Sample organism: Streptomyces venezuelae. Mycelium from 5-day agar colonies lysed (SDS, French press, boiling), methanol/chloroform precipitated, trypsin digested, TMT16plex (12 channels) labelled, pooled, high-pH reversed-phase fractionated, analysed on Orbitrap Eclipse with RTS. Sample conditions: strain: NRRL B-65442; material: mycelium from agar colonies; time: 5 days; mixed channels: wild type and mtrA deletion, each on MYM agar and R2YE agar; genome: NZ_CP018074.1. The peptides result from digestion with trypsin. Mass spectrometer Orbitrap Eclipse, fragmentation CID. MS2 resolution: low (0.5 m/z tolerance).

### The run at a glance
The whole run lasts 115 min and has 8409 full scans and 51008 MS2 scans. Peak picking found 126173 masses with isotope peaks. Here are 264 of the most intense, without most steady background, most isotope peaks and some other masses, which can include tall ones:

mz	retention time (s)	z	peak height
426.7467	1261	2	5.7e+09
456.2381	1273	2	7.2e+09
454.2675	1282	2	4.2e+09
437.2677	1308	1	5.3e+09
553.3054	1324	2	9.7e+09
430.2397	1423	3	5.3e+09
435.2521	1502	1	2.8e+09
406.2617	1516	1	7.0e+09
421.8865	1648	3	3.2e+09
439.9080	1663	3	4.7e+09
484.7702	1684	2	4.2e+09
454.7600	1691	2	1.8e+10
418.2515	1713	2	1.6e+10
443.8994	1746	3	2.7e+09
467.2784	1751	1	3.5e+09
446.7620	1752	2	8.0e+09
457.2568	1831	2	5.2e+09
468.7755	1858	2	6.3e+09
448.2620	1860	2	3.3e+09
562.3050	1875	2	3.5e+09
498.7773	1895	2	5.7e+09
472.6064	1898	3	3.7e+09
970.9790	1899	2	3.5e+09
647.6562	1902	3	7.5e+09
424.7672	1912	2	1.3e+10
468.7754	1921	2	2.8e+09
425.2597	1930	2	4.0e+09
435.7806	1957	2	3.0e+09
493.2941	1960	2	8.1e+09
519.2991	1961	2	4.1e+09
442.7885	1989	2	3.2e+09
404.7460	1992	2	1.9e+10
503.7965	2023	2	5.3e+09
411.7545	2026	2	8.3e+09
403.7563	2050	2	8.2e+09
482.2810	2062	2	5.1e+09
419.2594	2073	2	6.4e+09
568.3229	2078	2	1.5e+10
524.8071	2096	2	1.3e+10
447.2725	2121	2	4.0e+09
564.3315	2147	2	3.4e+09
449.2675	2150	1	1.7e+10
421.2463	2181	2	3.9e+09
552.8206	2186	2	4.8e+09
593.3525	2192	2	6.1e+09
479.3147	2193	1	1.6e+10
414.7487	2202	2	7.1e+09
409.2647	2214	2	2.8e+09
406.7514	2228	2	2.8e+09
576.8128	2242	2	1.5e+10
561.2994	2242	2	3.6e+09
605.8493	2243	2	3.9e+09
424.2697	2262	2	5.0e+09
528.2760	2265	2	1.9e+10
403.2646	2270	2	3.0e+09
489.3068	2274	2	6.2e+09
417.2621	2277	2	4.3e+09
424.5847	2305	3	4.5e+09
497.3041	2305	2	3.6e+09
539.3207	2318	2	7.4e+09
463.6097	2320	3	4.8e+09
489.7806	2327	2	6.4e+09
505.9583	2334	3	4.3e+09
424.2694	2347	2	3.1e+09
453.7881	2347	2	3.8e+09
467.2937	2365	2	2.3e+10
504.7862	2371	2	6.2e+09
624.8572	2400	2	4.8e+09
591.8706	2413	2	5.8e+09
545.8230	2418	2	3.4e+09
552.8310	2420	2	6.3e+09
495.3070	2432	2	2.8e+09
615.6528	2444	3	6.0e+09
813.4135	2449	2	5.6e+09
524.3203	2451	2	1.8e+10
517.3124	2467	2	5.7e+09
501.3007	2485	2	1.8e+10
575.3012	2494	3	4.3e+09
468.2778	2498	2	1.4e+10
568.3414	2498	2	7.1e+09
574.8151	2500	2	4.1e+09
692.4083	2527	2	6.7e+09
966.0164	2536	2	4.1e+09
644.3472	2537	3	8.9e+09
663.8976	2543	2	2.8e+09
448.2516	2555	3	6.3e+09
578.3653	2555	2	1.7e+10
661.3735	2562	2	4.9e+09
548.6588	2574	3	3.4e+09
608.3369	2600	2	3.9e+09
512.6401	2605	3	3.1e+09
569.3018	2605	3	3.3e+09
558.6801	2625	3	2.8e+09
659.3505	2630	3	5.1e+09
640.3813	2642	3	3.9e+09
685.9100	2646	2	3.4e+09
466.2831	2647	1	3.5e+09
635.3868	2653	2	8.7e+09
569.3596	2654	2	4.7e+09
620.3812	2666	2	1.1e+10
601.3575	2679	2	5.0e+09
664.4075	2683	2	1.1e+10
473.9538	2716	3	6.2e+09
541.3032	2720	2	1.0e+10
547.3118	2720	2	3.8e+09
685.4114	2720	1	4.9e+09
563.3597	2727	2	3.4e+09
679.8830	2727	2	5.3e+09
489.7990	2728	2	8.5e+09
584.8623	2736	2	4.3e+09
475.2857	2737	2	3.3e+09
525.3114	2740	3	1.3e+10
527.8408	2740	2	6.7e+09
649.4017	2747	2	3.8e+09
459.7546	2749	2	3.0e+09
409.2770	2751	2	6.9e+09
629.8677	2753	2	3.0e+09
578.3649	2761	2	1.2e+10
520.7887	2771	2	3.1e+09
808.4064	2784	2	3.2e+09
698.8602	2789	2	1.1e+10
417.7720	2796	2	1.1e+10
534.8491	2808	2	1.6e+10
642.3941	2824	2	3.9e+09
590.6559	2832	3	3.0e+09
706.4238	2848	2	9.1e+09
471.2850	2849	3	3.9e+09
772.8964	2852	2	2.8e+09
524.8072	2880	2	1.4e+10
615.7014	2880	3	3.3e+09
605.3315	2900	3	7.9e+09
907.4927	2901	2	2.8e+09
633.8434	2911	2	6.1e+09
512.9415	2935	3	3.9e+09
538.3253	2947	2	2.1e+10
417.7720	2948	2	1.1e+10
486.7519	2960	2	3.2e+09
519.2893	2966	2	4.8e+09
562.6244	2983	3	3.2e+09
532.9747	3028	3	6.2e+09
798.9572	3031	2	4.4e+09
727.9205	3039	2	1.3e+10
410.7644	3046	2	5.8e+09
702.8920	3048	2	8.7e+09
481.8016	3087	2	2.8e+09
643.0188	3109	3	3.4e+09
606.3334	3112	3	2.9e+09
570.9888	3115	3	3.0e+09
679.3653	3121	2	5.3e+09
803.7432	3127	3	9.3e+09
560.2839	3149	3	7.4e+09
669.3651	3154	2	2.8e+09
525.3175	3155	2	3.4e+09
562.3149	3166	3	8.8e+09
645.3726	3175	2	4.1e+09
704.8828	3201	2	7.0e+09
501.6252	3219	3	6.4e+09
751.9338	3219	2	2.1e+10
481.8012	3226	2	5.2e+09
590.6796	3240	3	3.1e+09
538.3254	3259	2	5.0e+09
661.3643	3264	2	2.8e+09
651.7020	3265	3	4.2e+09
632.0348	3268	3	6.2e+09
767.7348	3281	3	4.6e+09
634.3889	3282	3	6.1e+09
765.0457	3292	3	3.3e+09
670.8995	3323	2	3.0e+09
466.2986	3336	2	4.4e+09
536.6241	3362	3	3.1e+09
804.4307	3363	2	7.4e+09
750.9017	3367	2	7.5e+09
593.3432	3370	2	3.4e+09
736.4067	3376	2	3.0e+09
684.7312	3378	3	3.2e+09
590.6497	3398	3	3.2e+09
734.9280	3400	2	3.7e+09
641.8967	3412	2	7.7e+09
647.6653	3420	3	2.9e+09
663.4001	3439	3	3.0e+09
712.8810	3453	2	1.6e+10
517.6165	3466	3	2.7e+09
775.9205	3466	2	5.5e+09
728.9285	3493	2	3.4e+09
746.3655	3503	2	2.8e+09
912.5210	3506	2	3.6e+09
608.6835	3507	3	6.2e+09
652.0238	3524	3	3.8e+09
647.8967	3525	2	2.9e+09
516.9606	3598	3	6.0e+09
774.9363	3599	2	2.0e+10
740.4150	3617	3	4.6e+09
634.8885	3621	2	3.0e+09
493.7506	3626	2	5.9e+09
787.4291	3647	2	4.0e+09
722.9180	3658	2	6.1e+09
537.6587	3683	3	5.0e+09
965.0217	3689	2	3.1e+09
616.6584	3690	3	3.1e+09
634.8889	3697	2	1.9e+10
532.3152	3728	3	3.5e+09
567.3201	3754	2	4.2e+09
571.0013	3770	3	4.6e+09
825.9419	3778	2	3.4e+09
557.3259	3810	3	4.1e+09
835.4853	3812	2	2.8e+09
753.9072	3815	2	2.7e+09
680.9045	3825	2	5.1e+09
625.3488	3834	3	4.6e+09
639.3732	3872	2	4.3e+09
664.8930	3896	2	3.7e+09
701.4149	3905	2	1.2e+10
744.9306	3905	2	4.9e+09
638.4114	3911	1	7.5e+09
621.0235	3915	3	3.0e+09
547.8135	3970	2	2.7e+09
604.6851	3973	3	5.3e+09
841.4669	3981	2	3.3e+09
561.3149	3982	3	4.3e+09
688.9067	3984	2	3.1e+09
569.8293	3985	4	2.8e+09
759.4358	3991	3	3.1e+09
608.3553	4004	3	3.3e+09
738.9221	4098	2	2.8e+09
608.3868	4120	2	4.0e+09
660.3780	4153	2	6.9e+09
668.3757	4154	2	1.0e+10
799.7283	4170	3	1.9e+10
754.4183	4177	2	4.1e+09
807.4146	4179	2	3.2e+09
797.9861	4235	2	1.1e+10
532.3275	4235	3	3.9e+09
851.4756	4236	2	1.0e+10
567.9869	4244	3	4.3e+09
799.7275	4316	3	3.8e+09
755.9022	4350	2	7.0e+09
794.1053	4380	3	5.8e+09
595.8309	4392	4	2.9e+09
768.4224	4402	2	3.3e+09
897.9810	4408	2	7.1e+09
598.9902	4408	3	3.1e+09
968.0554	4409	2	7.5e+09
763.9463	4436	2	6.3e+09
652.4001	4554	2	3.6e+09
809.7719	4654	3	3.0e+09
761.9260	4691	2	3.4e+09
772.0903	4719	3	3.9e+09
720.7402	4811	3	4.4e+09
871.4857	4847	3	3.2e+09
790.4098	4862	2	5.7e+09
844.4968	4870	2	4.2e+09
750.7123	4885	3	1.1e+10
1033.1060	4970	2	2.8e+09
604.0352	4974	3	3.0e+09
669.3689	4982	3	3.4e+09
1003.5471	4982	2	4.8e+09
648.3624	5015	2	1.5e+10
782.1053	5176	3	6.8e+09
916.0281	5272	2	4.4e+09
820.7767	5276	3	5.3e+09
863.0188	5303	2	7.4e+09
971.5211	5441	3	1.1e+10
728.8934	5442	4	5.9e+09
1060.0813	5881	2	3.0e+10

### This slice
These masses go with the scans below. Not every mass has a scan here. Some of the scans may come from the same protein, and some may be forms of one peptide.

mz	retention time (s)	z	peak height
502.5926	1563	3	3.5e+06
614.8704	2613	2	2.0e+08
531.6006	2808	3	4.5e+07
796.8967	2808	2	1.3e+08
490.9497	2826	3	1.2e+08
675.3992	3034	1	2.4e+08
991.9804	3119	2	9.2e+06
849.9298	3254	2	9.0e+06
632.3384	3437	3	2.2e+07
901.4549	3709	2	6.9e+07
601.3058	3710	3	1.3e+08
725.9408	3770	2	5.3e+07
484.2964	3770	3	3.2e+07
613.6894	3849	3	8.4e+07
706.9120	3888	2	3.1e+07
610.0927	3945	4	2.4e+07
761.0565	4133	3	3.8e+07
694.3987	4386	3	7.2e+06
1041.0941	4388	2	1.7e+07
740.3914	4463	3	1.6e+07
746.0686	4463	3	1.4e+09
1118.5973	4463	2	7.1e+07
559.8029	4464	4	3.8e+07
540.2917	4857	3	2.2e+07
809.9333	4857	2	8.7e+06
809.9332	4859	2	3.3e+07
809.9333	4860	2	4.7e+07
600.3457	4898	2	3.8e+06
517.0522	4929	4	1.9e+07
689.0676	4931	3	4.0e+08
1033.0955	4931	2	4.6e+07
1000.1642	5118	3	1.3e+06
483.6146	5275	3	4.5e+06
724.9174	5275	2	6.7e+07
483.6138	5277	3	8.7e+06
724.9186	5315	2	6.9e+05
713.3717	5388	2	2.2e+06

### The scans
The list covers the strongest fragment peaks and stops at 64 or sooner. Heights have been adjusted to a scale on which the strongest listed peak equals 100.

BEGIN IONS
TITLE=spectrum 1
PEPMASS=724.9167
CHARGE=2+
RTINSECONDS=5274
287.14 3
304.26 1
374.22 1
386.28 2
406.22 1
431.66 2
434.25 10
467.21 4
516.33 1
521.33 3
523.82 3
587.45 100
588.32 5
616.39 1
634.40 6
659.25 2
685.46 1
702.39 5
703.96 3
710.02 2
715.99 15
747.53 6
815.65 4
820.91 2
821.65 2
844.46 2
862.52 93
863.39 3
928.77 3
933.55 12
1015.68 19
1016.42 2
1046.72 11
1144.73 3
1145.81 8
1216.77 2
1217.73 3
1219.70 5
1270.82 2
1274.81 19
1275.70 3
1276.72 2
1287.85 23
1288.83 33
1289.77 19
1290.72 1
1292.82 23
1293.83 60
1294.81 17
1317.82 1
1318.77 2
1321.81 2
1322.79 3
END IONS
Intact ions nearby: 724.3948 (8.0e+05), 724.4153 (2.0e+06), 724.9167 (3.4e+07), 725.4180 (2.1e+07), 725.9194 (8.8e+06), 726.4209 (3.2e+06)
Shortlist:
- (tmtpro)-ESLLDALVER | 99%
Peak identities: 304.26 [y2], 516.33 [y4], 587.45 [y5], 702.39 [y6], 815.65 [y7], 1015.68 [y9], 434.25 [b1], 521.33 [b2], 634.40 [b3], 747.53 [b4], 862.52 [b5], 933.55 [b6], 1046.72 [b7], 1145.81 [b8], 1274.81 [b9], 287.14 [y2-NH3], 616.39 [b3-H2O], 715.99 [p-H2O++], 588.32 [y5 M+1], 863.39 [b5 M+1], 1275.70 [b9 M+1]

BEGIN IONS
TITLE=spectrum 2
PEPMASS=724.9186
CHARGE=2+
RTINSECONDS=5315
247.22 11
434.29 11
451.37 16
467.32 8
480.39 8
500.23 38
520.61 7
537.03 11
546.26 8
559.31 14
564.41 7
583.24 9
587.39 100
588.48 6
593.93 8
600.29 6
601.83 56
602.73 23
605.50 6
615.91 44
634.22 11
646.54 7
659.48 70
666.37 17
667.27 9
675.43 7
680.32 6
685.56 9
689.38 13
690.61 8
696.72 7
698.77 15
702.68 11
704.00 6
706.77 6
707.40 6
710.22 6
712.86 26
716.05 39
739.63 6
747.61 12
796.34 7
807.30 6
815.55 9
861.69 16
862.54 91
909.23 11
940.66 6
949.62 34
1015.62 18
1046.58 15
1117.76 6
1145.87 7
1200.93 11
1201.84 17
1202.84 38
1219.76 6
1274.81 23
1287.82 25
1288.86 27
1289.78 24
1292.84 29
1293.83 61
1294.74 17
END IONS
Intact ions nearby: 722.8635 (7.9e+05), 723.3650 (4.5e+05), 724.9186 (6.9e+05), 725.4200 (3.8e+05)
Same precursor as scan 1. Shared peaks include scan 1's b4, b5, b7, b8, b9, y5, y7 and y9.
Shortlist:
- (tmtpro)-ESLLDALVER | 98%
Peak identities: 587.39 [y5], 815.55 [y7], 1015.62 [y9], 434.29 [b1], 747.61 [b4], 862.54 [b5], 1046.58 [b7], 1145.87 [b8], 1274.81 [b9], 1117.76 [a8], 716.05 [p-H2O++], 588.48 [y5 M+1]

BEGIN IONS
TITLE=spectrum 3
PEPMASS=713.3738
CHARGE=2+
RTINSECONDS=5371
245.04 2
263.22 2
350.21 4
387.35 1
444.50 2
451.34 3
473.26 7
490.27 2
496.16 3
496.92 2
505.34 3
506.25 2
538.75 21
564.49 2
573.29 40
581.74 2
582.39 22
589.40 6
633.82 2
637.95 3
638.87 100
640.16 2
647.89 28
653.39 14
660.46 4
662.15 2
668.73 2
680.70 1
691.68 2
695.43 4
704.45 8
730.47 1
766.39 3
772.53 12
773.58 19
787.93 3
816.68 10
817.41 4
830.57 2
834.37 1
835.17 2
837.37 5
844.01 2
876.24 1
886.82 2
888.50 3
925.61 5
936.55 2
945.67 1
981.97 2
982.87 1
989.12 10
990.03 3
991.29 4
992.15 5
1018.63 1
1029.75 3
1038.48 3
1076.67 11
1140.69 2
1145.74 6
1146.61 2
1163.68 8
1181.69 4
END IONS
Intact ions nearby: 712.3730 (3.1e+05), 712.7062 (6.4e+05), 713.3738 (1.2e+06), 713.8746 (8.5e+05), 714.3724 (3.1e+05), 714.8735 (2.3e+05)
Shortlist:
- (tmtpro)-NAVAIDGMSML | 99%
Peak identities: 263.22 [y2], 350.21 [y3], 653.39 [y6], 766.39 [y7], 837.37 [y8], 589.40 [b3], 660.46 [b4], 773.58 [b5], 888.50 [b6], 1076.67 [b8], 1163.68 [b9], 473.26 [b2-NH3], 1145.74 [b9-H2O], 704.45 [p-H2O++]

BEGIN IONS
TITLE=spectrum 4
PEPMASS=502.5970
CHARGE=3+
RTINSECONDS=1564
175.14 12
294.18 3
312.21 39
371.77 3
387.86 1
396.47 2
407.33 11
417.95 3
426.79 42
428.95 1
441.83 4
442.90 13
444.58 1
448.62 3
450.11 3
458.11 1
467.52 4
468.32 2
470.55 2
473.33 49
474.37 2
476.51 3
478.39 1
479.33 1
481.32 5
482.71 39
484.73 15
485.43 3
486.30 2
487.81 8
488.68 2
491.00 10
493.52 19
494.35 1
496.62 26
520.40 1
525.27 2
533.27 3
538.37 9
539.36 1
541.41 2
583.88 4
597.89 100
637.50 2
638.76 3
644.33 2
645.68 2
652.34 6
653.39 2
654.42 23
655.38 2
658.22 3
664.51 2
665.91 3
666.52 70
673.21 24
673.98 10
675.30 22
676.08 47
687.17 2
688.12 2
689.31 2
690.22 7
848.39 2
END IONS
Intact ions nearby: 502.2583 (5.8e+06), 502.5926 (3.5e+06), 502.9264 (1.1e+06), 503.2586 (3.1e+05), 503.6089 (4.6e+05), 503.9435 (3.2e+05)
Shortlist:
- (tmtpro)-YGETGRPEHR | 99%
Peak identities: 175.14 [y1], 312.21 [y2], 538.37 [y4], 426.79 [y7++], 654.42 [b3], 484.73 [b6++], 533.27 [b7++], 597.89 [b8++], 666.52 [b9++], 294.18 [y2-H2O], 496.62 [p-H2O+++], 539.36 [y4 M+1], 655.38 [b3 M+1]

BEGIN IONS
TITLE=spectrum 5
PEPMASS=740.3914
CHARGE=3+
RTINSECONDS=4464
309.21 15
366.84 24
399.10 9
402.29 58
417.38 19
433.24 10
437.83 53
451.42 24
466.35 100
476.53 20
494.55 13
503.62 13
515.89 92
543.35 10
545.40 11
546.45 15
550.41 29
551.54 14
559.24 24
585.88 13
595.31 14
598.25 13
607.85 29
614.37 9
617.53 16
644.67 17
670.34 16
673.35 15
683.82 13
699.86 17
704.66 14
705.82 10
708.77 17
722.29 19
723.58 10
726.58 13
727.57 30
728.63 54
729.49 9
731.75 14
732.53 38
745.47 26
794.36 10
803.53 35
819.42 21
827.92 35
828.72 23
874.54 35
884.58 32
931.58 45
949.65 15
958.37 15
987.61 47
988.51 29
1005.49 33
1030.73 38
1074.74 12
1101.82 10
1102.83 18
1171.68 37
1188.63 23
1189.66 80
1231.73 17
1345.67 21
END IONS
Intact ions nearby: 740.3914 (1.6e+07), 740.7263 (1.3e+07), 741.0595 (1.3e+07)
Shortlist:
- (tmtpro)-QLADAAGVSN(-nh3)PYLSQIER | 75%
- something else | 25%
Peak identities: 417.38 [y3], 545.40 [y4], 745.47 [y6], 1005.49 [y8], 1189.66 [y10], 595.31 [y10++], 1345.67 [y12], 673.35 [y12++], 433.24 [b1], 546.45 [b2], 617.53 [b3], 732.53 [b4], 803.53 [b5], 402.29 [b5++], 874.54 [b6], 437.83 [b6++], 931.58 [b7], 466.35 [b7++], 1030.73 [b8], 515.89 [b8++], 607.85 [b10++], 614.37 [y5-H2O], 987.61 [y8-H2O], 550.41 [b9-H2O++], 949.65 [b16-H2O++], 988.51 [y8-H2O M+1]

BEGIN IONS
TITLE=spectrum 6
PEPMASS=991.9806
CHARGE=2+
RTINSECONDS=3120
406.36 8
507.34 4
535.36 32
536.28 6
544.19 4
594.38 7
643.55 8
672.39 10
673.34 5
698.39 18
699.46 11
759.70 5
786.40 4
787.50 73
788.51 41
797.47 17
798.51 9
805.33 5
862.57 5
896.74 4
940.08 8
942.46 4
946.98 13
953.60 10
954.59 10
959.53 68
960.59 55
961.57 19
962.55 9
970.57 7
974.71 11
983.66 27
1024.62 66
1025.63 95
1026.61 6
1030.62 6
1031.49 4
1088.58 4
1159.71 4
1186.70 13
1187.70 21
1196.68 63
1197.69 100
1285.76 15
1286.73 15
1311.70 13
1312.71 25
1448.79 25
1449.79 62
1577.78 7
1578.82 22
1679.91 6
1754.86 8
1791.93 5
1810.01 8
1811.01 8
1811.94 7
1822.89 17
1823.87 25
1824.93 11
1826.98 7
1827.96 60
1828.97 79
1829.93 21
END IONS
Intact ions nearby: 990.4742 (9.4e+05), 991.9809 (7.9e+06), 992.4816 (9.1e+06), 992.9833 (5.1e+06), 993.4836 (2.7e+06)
Shortlist:
- (tmtpro)-TEHDGDAGVVYC(cam)LSR | 99%
Peak identities: 698.39 [y5], 797.47 [y6], 953.60 [y8], 1024.62 [y9], 1196.68 [y11], 1311.70 [y12], 1577.78 [y14], 406.36 [b1], 672.39 [b3], 787.50 [b4], 959.53 [b6], 1030.62 [b7], 1186.70 [b9], 1285.76 [b10], 643.55 [b10++], 942.46 [b6-NH3], 1791.93 [b14-NH3], 507.34 [a2], 535.36 [y4 or b2], 1448.79 [y13 or b11], 673.34 [b3 M+1], 788.51 [b4 M+1], 798.51 [y6 M+1], 1031.49 [b7 M+1], 1286.73 [b10 M+1]

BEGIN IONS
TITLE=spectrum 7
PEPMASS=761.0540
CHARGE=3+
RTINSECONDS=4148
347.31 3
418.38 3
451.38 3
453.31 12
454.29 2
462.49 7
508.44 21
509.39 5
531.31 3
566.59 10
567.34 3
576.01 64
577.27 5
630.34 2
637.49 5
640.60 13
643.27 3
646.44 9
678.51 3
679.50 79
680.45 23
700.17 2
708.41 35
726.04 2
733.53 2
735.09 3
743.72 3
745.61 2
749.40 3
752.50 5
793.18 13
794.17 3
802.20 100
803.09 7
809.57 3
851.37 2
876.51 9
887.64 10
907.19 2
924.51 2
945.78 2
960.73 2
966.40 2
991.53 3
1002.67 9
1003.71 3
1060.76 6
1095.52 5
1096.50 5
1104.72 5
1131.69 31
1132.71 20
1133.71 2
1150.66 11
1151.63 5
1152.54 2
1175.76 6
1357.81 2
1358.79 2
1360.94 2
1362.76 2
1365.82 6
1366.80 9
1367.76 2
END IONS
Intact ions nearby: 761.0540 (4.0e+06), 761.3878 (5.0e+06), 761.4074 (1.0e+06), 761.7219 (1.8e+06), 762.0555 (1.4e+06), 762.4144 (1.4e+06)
Shortlist:
- (tmtpro)-GFGLPPEEPEDGDEGK(tmtpro) | 99%
Peak identities: 451.38 [y1], 508.44 [y2], 637.49 [y3], 752.50 [y4], 809.57 [y5], 924.51 [y6], 1150.66 [y8], 576.01 [y8++], 640.60 [y9++], 802.20 [y12++], 1002.67 [b7], 1131.69 [b8], 566.59 [b8++], 1357.81 [b10], 887.64 [b14++], 793.18 [y12-H2O++], 679.50 [b4 or b10++], 1003.71 [b7 M+1], 1132.71 [b8 M+1], 1151.63 [y8 M+1], 1358.79 [b10 M+1]

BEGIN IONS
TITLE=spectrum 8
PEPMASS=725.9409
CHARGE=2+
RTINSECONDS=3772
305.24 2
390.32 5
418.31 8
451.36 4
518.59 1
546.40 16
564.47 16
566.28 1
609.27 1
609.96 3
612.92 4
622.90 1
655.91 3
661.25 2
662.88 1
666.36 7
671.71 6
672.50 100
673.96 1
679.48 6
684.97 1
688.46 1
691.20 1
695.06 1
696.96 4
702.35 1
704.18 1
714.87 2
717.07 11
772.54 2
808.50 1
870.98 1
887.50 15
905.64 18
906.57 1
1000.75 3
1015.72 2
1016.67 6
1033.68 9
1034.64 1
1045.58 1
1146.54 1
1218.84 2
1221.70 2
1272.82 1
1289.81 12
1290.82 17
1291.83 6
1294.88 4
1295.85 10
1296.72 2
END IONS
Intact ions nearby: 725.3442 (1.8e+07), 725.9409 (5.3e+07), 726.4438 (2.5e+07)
Shortlist:
- (tmtpro)-IQPEDIK(tmtpro) | 95%
Peak identities: 451.36 [y1], 564.47 [y2], 679.48 [y3], 905.64 [y5], 1033.68 [y6], 418.31 [b1], 546.40 [b2], 772.54 [b4], 887.50 [b5], 1000.75 [b6], 1015.72 [y6-H2O], 1016.67 [y6-NH3], 390.32 [a1], 717.07 [p-H2O++], 906.57 [y5 M+1], 1034.64 [y6 M+1]

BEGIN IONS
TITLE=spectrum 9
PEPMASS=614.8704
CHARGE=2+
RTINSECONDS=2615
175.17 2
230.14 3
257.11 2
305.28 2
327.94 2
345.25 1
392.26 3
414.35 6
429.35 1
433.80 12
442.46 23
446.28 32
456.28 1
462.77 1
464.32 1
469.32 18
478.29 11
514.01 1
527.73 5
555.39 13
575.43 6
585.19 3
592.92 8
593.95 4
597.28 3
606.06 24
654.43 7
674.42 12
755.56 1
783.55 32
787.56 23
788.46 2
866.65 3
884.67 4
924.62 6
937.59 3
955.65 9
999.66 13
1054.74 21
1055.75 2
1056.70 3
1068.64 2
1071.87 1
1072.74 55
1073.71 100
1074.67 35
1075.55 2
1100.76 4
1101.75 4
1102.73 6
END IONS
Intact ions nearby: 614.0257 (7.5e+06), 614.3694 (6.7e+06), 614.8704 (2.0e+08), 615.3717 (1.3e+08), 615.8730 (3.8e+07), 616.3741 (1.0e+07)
Shortlist:
- (tmtpro)-HLVETAVR | 99%
Peak identities: 175.17 [y1], 446.28 [y4], 575.43 [y5], 674.42 [y6], 787.56 [y7], 442.46 [b1], 555.39 [b2], 654.43 [b3], 783.55 [b4], 884.67 [b5], 955.65 [b6], 478.29 [b6++], 1054.74 [b7], 866.65 [b5-H2O], 433.80 [b5-H2O++], 937.59 [b6-H2O], 469.32 [b6-H2O++], 414.35 [a1], 606.06 [p-H2O++], 788.46 [y7 M+1], 1055.75 [b7 M+1]

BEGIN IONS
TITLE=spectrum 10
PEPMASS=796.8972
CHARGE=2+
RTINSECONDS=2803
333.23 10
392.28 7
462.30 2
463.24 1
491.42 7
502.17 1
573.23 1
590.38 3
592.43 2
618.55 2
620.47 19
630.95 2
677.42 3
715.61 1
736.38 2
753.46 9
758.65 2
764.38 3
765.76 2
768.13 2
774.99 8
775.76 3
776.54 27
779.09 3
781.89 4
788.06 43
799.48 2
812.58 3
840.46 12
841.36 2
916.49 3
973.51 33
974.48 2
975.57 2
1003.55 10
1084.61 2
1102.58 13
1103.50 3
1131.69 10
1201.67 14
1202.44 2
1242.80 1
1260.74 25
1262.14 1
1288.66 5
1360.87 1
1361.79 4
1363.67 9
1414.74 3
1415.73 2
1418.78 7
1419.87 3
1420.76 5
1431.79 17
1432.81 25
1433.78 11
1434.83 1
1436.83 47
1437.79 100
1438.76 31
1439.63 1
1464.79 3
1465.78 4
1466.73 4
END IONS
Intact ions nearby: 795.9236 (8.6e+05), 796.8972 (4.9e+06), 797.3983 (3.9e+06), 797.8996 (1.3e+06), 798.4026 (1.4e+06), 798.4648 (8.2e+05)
Shortlist:
- (tmtpro)-SVEGYYQETGR | 99%
Peak identities: 333.23 [y3], 462.30 [y4], 590.38 [y5], 753.46 [y6], 916.49 [y7], 973.51 [y8], 1102.58 [y9], 1201.67 [y10], 392.28 [b1], 491.42 [b2], 620.47 [b3], 677.42 [b4], 840.46 [b5], 1003.55 [b6], 1131.69 [b7], 1260.74 [b8], 1361.79 [b9], 1418.78 [b10], 736.38 [y6-NH3], 1084.61 [y9-H2O], 592.43 [a3], 812.58 [a5], 788.06 [p-H2O++], 841.36 [b5 M+1], 974.48 [y8 M+1], 1103.50 [y9 M+1], 1419.87 [b10 M+1]

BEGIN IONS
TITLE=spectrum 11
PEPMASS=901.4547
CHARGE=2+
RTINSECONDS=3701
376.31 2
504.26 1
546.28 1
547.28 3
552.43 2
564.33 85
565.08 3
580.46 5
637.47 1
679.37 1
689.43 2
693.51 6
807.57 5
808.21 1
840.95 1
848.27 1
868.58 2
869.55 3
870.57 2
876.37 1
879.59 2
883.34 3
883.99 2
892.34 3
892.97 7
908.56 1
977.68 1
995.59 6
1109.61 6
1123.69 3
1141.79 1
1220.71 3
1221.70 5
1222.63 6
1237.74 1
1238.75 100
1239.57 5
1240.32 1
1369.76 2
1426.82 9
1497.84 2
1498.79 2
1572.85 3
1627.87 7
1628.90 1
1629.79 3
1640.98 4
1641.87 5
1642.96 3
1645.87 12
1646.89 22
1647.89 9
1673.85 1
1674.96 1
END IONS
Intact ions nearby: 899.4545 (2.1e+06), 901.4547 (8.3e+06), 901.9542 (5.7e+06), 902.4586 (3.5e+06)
Shortlist:
- (tmtpro)-AGFLNSTQDPYER | 99%
Peak identities: 564.33 [y4], 679.37 [y5], 1109.61 [y9], 1222.63 [y10], 1426.82 [y12], 376.31 [b1], 580.46 [b3], 693.51 [b4], 807.57 [b5], 1123.69 [b8], 1238.75 [b9], 1627.87 [b12], 547.28 [y4-NH3], 1220.71 [b9-H2O], 1221.70 [b9-NH3], 552.43 [a3], 1239.57 [b9 M+1], 1628.90 [b12 M+1]

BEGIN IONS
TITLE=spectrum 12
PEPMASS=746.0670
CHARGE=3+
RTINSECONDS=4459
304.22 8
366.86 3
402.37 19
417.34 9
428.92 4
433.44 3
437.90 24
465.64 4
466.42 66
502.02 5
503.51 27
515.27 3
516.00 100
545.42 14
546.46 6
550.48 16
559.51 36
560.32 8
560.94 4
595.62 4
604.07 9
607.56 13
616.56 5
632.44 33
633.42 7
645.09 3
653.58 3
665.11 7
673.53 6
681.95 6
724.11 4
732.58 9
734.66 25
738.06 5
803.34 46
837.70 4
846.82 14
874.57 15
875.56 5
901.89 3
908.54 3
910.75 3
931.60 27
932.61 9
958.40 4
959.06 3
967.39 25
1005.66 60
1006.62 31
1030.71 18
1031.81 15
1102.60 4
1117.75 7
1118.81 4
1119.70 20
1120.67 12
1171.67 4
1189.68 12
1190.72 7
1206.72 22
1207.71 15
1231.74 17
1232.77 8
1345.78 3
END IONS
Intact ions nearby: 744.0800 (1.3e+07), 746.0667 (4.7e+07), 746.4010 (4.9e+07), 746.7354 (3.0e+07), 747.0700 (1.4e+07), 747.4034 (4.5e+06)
Shortlist:
- (tmtpro)-QLADAAGVSNPYLSQIER | 99%
Peak identities: 304.22 [y2], 417.34 [y3], 545.42 [y4], 632.44 [y5], 908.54 [y7], 1005.66 [y8], 503.51 [y8++], 1119.70 [y9], 1206.72 [y10], 604.07 [y10++], 653.58 [y11++], 681.95 [y12++], 433.44 [b1], 546.46 [b2], 732.58 [b4], 402.37 [b5++], 874.57 [b6], 437.90 [b6++], 931.60 [b7], 466.42 [b7++], 1030.71 [b8], 516.00 [b8++], 1117.75 [b9], 559.51 [b9++], 1231.74 [b10], 616.56 [b10++], 665.11 [b11++], 803.34 [b13++], 846.82 [b14++], 910.75 [b15++], 967.39 [b16++], 1102.60 [y9-NH3], 1189.68 [y10-NH3], 1345.78 [y12-NH3], 550.48 [b9-H2O++], 607.56 [b10-H2O++], 633.42 [y5 M+1], 875.56 [b6 M+1], 932.61 [b7 M+1], 1006.62 [y8 M+1], 1118.81 [b9 M+1], 1120.67 [y9 M+1], 1190.72 [y10-NH3 M+1], 1207.71 [y10 M+1], 1232.77 [b10 M+1]

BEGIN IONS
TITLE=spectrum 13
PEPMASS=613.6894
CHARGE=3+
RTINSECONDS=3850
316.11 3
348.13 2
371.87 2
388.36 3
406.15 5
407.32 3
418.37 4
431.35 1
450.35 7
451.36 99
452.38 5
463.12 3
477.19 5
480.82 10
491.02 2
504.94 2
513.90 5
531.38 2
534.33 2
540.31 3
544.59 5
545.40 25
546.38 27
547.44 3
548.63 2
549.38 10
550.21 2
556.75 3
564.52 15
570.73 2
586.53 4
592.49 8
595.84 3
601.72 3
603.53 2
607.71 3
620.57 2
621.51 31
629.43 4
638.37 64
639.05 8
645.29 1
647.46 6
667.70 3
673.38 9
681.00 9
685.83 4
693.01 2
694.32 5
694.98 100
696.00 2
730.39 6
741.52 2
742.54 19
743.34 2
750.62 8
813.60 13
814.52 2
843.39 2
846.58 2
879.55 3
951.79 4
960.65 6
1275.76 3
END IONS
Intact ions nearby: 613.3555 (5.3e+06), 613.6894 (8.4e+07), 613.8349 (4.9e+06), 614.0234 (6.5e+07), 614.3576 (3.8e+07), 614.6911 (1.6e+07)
Shortlist:
- (tmtpro)-IQPVAM(ox)EEGLK(tmtpro) | 99%
Peak identities: 451.36 [y1], 564.52 [y2], 621.51 [y3], 750.62 [y4], 879.55 [y5], 513.90 [y6++], 549.38 [y7++], 647.46 [y9++], 418.37 [b1], 546.38 [b2], 742.54 [b4], 813.60 [b5], 960.65 [b6], 480.82 [b6++], 545.40 [b7++], 1275.76 [b9], 638.37 [b9++], 694.98 [b10++], 629.43 [b9-H2O++], 452.38 [y1 M+1], 743.34 [b4 M+1], 814.52 [b5 M+1]

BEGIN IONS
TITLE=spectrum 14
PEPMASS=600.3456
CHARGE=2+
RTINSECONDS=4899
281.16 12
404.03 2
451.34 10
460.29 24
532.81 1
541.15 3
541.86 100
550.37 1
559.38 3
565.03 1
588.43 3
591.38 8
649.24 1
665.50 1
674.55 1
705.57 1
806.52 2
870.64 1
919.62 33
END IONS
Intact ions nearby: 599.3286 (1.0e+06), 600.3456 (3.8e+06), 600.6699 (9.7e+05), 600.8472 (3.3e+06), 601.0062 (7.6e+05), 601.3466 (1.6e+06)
Shortlist:
- (tmtpro)-ISAETLYV | 85%
- something else | 15%
Peak identities: 281.16 [y2], 806.52 [b5], 919.62 [b6], 559.38 [b3-NH3], 591.38 [p-H2O++]

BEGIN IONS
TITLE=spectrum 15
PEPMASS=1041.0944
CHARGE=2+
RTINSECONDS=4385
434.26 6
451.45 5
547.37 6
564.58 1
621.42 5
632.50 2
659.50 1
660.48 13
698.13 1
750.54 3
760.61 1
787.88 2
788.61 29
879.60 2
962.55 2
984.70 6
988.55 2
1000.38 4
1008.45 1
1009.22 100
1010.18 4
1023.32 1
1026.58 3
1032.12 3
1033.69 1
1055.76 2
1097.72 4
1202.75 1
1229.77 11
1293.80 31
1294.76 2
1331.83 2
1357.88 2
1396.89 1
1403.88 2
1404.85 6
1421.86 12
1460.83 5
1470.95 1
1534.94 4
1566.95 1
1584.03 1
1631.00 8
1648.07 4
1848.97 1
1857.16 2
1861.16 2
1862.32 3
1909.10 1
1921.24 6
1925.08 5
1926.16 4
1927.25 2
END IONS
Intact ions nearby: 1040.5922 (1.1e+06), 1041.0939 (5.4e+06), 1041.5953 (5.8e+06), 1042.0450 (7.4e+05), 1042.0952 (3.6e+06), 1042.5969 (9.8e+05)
Compared with scan 13, the neutral mass is about 242.13 Da heavier. The peaks in common include that scan's y1, y2, y3, y4 and y5. Shifted by that mass: scan 13's b1 to 660.48 (b3 here), b2 to 788.61 (b4 here), b4 to 984.70 (b6 here), b5 to 1055.76 (b7 here), b6 to 1202.75 (b8 here).
Shortlist:
- (tmtpro)-ELIQPVAM(ox)EEGLK(tmtpro) | 99%
Peak identities: 451.45 [y1], 564.58 [y2], 621.42 [y3], 750.54 [y4], 879.60 [y5], 1026.58 [y6], 1097.72 [y7], 1293.80 [y9], 1421.86 [y10], 1534.94 [y11], 1648.07 [y12], 434.26 [b1], 660.48 [b3], 788.61 [b4], 984.70 [b6], 1055.76 [b7], 1202.75 [b8], 1331.83 [b9], 1460.83 [b10], 1403.88 [y10-H2O], 1404.85 [y10-NH3], 632.50 [a3], 1032.12 [p-H2O++], 1294.76 [y9 M+1]

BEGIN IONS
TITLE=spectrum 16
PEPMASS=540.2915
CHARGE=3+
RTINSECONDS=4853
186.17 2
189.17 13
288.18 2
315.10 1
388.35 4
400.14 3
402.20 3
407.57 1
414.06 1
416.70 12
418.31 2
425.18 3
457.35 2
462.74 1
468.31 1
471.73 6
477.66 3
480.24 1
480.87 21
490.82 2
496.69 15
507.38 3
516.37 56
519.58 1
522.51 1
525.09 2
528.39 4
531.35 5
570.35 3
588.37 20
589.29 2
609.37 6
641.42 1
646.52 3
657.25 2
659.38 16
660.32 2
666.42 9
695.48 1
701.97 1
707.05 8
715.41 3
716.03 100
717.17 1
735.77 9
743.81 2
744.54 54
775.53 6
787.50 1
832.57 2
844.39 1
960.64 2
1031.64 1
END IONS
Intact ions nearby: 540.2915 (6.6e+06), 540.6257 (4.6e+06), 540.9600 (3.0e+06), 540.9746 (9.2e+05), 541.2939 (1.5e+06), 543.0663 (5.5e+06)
Shortlist:
- (tmtpro)-LLDEGQAGENVGL | 90%
Peak identities: 189.17 [y2], 402.20 [y4], 588.37 [y6], 659.38 [y7], 646.52 [b3], 775.53 [b4], 832.57 [b5], 416.70 [b5++], 480.87 [b6++], 1031.64 [b7], 516.37 [b7++], 609.37 [b9++], 666.42 [b10++], 716.03 [b11++], 744.54 [b12++], 570.35 [y6-H2O], 471.73 [b6-H2O++], 507.38 [b7-H2O++], 707.05 [b11-H2O++], 735.77 [b12-H2O++], 589.29 [y6 M+1], 660.32 [y7 M+1]

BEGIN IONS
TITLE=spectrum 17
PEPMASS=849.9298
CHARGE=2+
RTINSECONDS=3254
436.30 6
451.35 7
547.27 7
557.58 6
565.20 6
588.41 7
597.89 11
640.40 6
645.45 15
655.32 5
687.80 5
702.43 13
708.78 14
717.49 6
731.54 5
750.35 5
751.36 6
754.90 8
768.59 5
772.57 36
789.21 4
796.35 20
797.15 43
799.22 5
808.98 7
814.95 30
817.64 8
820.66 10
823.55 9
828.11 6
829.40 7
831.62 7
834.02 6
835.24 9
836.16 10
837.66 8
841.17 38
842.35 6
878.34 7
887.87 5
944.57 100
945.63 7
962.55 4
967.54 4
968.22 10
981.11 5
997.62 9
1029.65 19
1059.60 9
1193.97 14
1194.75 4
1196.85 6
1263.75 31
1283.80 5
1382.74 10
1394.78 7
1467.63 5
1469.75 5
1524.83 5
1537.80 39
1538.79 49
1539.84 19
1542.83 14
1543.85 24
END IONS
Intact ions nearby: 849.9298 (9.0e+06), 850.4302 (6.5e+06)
Shortlist:
- (tmtpro)-MGFNNEGSAAVAAR | 99%
Peak identities: 645.45 [y7], 702.43 [y8], 831.62 [y9], 1059.60 [y11], 1263.75 [y13], 436.30 [b1], 640.40 [b3], 997.62 [b6], 1283.80 [b10], 1382.74 [b11], 1524.83 [b13], 841.17 [p-H2O++]

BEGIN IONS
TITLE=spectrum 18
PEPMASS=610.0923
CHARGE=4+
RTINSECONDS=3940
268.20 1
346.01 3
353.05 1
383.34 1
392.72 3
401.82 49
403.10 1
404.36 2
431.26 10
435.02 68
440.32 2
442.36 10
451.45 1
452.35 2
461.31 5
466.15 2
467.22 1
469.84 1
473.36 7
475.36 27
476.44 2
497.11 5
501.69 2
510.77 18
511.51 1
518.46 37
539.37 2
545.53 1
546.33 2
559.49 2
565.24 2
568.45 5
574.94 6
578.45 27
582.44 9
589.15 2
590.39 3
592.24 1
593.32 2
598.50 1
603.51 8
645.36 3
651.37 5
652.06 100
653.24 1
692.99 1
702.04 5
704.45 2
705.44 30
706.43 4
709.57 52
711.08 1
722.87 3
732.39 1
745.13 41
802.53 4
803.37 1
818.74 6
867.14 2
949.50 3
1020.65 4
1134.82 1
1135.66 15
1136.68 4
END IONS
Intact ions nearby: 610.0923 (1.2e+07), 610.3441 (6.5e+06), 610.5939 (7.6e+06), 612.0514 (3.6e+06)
Shortlist:
- (tmtpro)-VADDPFADPGLPPHK(tmtpro)PR | 99%
Peak identities: 518.46 [y6++], 574.94 [y7++], 603.51 [y8++], 652.06 [y9++], 435.02 [y9+++], 709.57 [y10++], 745.13 [y11++], 818.74 [y12++], 867.14 [y13++], 578.45 [y13+++], 475.36 [b2], 590.39 [b3], 705.44 [b4], 802.53 [b5], 401.82 [b5++], 949.50 [b6], 1020.65 [b7], 510.77 [b7++], 1135.66 [b8], 568.45 [b8++], 645.36 [b10++], 702.04 [b11++], 559.49 [b8-H2O++], 476.44 [b2 M+1], 706.43 [b4 M+1], 803.37 [b5 M+1], 1136.68 [b8 M+1]

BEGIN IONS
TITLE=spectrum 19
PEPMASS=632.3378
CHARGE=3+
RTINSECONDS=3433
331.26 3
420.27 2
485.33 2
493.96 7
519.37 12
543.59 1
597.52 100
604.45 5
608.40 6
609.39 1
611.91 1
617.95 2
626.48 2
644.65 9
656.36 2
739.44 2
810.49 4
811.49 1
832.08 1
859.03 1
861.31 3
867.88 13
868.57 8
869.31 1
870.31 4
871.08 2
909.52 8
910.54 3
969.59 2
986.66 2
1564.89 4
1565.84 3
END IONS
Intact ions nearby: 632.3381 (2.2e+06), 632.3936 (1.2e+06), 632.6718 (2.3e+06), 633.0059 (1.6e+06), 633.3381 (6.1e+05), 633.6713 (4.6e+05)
Shortlist:
- (tmtpro)-TSDMAVPTLTAGDRR | 90%
Peak identities: 331.26 [y2], 986.66 [y9], 493.96 [y9++], 644.65 [y12++], 608.40 [b3], 739.44 [b4], 810.49 [b5], 909.52 [b6], 1564.89 [b13], 861.31 [b14++], 609.39 [b3 M+1], 811.49 [b5 M+1], 910.54 [b6 M+1], 1565.84 [b13 M+1]

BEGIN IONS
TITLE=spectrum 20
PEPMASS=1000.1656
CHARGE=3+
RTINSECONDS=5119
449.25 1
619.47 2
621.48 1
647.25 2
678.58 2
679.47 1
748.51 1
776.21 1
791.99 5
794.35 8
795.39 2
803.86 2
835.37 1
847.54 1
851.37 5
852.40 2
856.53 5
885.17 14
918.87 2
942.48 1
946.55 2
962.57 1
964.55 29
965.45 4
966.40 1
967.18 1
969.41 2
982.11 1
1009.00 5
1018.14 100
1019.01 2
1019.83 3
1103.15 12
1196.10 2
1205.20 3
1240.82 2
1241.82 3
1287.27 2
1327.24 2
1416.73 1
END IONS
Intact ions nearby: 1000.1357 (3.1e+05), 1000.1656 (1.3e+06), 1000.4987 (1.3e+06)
Shortlist:
- (ac)-SDTPFGFGLPPEEPEDGDEGK(tmtpro)K(tmtpro) | 99%
Peak identities: 1241.82 [y6], 791.99 [y9++], 856.53 [y10++], 1018.14 [y13++], 1103.15 [y15++], 1205.20 [y17++], 1327.24 [y19++], 885.17 [y19+++], 794.35 [b7], 851.37 [b8], 964.55 [b9], 1009.00 [y13-H2O++], 795.39 [b7 M+1], 852.40 [b8 M+1]

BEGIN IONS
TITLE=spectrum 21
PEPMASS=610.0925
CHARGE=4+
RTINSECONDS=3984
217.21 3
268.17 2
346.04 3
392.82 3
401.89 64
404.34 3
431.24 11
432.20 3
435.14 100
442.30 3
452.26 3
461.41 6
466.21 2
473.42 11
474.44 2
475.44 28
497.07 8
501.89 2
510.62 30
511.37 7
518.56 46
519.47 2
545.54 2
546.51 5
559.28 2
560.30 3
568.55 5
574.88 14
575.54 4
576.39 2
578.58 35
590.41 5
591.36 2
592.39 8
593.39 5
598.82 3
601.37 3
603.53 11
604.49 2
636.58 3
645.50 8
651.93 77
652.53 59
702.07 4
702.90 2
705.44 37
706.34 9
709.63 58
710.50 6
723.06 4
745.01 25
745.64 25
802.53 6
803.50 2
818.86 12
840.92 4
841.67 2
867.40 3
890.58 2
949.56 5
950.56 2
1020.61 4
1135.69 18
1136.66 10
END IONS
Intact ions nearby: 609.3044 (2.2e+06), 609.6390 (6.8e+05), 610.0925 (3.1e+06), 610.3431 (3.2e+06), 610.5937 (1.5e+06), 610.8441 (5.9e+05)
The same precursor as scan 18. Recurring here: that scan's y7++, y8++, y9++, y9+++, y10++, y11++, y12++ and y13+++.
Shortlist:
- (tmtpro)-VADDPFADPGLPPHK(tmtpro)PR | 99%
Peak identities: 841.67 [y4], 518.56 [y6++], 574.88 [y7++], 603.53 [y8++], 651.93 [y9++], 435.14 [y9+++], 709.63 [y10++], 473.42 [y10+++], 745.01 [y11++], 818.86 [y12++], 578.58 [y13+++], 404.34 [b1], 475.44 [b2], 590.41 [b3], 705.44 [b4], 802.53 [b5], 401.89 [b5++], 949.56 [b6], 1020.61 [b7], 1135.69 [b8], 568.55 [b8++], 645.50 [b10++], 702.07 [b11++], 591.36 [b3 M+1], 706.34 [b4 M+1], 803.50 [b5 M+1], 950.56 [b6 M+1], 1136.66 [b8 M+1]

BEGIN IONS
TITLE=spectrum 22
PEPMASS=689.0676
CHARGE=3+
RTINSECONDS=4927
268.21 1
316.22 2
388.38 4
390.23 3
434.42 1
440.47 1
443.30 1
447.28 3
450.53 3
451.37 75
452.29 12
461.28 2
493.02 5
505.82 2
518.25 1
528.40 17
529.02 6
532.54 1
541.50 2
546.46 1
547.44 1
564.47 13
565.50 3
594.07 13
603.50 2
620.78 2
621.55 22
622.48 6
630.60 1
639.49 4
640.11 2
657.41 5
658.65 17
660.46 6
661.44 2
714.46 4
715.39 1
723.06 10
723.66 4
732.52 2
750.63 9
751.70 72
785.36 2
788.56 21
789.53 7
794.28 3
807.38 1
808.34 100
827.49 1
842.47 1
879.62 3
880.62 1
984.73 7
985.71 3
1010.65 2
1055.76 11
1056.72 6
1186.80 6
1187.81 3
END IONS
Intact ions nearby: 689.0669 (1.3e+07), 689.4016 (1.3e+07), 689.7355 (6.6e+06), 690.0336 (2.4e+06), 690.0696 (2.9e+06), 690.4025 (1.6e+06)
Compared with scan 15, this peptide measures about 15.99 Da lighter. Recurring here: scan 15's b4, b6, b7, y1, y2, y3, y4 and y5. Shifted by that mass: scan 15's b8 to 1186.80, y6 to 1010.65.
Shortlist:
- (tmtpro)-ELIQPVAMEEGLK(tmtpro) | 99%
Peak identities: 451.37 [y1], 564.47 [y2], 621.55 [y3], 750.63 [y4], 879.62 [y5], 1010.65 [y6], 639.49 [y9++], 660.46 [b3], 788.56 [b4], 984.73 [b6], 493.02 [b6++], 1055.76 [b7], 528.40 [b7++], 1186.80 [b8], 594.07 [b8++], 658.65 [b9++], 723.06 [b10++], 751.70 [b11++], 808.34 [b12++], 603.50 [y3-H2O], 452.29 [y1 M+1], 565.50 [y2 M+1], 622.48 [y3 M+1], 661.44 [b3 M+1], 789.53 [b4 M+1], 880.62 [y5 M+1], 985.71 [b6 M+1], 1056.72 [b7 M+1], 1187.81 [b8 M+1]

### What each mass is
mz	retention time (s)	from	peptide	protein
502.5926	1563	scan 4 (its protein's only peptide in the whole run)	(tmtpro)-YGETGRPEHR	Transcriptional regulatory protein (A0A5P2DRA4) (rests on one peptide)
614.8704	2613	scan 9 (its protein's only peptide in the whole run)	(tmtpro)-HLVETAVR	glnD (rests on one peptide)
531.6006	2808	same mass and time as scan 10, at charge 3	(tmtpro)-SVEGYYQETGR	recQ
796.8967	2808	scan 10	(tmtpro)-SVEGYYQETGR	recQ
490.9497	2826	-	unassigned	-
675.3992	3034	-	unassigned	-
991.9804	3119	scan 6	(tmtpro)-TEHDGDAGVVYC(cam)LSR	recQ
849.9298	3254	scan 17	(tmtpro)-MGFNNEGSAAVAAR	pyrD
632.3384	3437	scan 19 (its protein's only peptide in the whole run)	(tmtpro)-TSDMAVPTLTAGDRR	SseB protein N-terminal domain-containing protein (A0A5P2DCZ4) (rests on one peptide)
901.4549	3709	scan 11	(tmtpro)-AGFLNSTQDPYER	recQ
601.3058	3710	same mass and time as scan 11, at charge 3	(tmtpro)-AGFLNSTQDPYER	recQ
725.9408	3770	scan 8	(tmtpro)-IQPEDIK(tmtpro)	Cytochrome bc1 complex Rieske iron-sulfur subunit (A0A5P2AWX3)
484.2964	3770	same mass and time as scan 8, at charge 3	(tmtpro)-IQPEDIK(tmtpro)	Cytochrome bc1 complex Rieske iron-sulfur subunit (A0A5P2AWX3)
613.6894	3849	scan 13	(tmtpro)-IQPVAM(ox)EEGLK(tmtpro)	tuf
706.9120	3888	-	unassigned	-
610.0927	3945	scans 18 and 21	(tmtpro)-VADDPFADPGLPPHK(tmtpro)PR	Cytochrome bc1 complex Rieske iron-sulfur subunit (A0A5P2AWX3)
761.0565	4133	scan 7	(tmtpro)-GFGLPPEEPEDGDEGK(tmtpro)	Hydrolase (A0A5P2BFY9)
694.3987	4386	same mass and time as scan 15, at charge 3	(tmtpro)-ELIQPVAM(ox)EEGLK(tmtpro)	tuf
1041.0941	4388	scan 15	(tmtpro)-ELIQPVAM(ox)EEGLK(tmtpro)	tuf
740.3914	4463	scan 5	(tmtpro)-QLADAAGVSN(-nh3)PYLSQIER (uncertain)	Transcriptional regulator (A0A5P2AXA3), if the peptide is right
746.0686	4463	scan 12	(tmtpro)-QLADAAGVSNPYLSQIER	Transcriptional regulator (A0A5P2AXA3)
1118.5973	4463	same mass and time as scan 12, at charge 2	(tmtpro)-QLADAAGVSNPYLSQIER	Transcriptional regulator (A0A5P2AXA3)
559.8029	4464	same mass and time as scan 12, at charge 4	(tmtpro)-QLADAAGVSNPYLSQIER	Transcriptional regulator (A0A5P2AXA3)
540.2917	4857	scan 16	(tmtpro)-LLDEGQAGENVGL	tuf
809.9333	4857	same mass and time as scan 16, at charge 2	(tmtpro)-LLDEGQAGENVGL	tuf
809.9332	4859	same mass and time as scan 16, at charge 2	(tmtpro)-LLDEGQAGENVGL	tuf
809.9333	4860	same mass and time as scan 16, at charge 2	(tmtpro)-LLDEGQAGENVGL	tuf
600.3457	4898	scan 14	(tmtpro)-ISAETLYV	Transcriptional regulator (A0A5P2AXA3)
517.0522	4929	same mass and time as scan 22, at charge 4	(tmtpro)-ELIQPVAMEEGLK(tmtpro)	tuf
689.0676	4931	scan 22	(tmtpro)-ELIQPVAMEEGLK(tmtpro)	tuf
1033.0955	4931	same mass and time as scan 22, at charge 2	(tmtpro)-ELIQPVAMEEGLK(tmtpro)	tuf
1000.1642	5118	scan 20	(ac)-SDTPFGFGLPPEEPEDGDEGK(tmtpro)K(tmtpro)	Hydrolase (A0A5P2BFY9)
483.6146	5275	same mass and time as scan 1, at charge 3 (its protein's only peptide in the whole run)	(tmtpro)-ESLLDALVER	TetR family transcriptional regulator (A0A5P2DU97) (rests on one peptide)
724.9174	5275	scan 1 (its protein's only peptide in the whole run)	(tmtpro)-ESLLDALVER	TetR family transcriptional regulator (A0A5P2DU97) (rests on one peptide)
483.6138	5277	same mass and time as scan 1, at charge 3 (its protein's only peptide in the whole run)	(tmtpro)-ESLLDALVER	TetR family transcriptional regulator (A0A5P2DU97) (rests on one peptide)
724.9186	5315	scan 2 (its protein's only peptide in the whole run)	(tmtpro)-ESLLDALVER	TetR family transcriptional regulator (A0A5P2DU97) (rests on one peptide)
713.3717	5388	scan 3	(tmtpro)-NAVAIDGMSML	pyrD

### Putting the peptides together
- Scans 3 and 17: 2 peptides of Dihydroorotate dehydrogenase (quinone) (pyrD, A0A5P2DF11). These scans cover residues 72-82 and 118-131 of its 369 residues.
- Scans 6, 10 and 11: 3 peptides of DNA helicase RecQ (recQ, A0A5P2AK66). These scans cover residues 92-104, 233-247 and 317-327 of its 709 residues.
- Scans 7 and 20: 2 peptides of Hydrolase (DEJ47_25600, A0A5P2BFY9). These scans cover residues 2-23 of its 491 residues.
- Scans 8, 18 and 21: 2 peptides of Cytochrome bc1 complex Rieske iron-sulfur subunit (DEJ46_29110, A0A5P2AWX3). These scans cover residues 24-40 and 251-257 of its 350 residues.
- Scans 12 and 14: 2 peptides of Transcriptional regulator (DEJ46_18165, A0A5P2AXA3). These scans cover residues 26-43 and 62-69 of its 150 residues. Scan 5 may belong here too.
- Scans 13, 15, 16 and 22: 3 peptides of Elongation factor Tu (tuf, A0A5P2BKF2). These scans cover residues 268-280 and 365-377 of its 397 residues.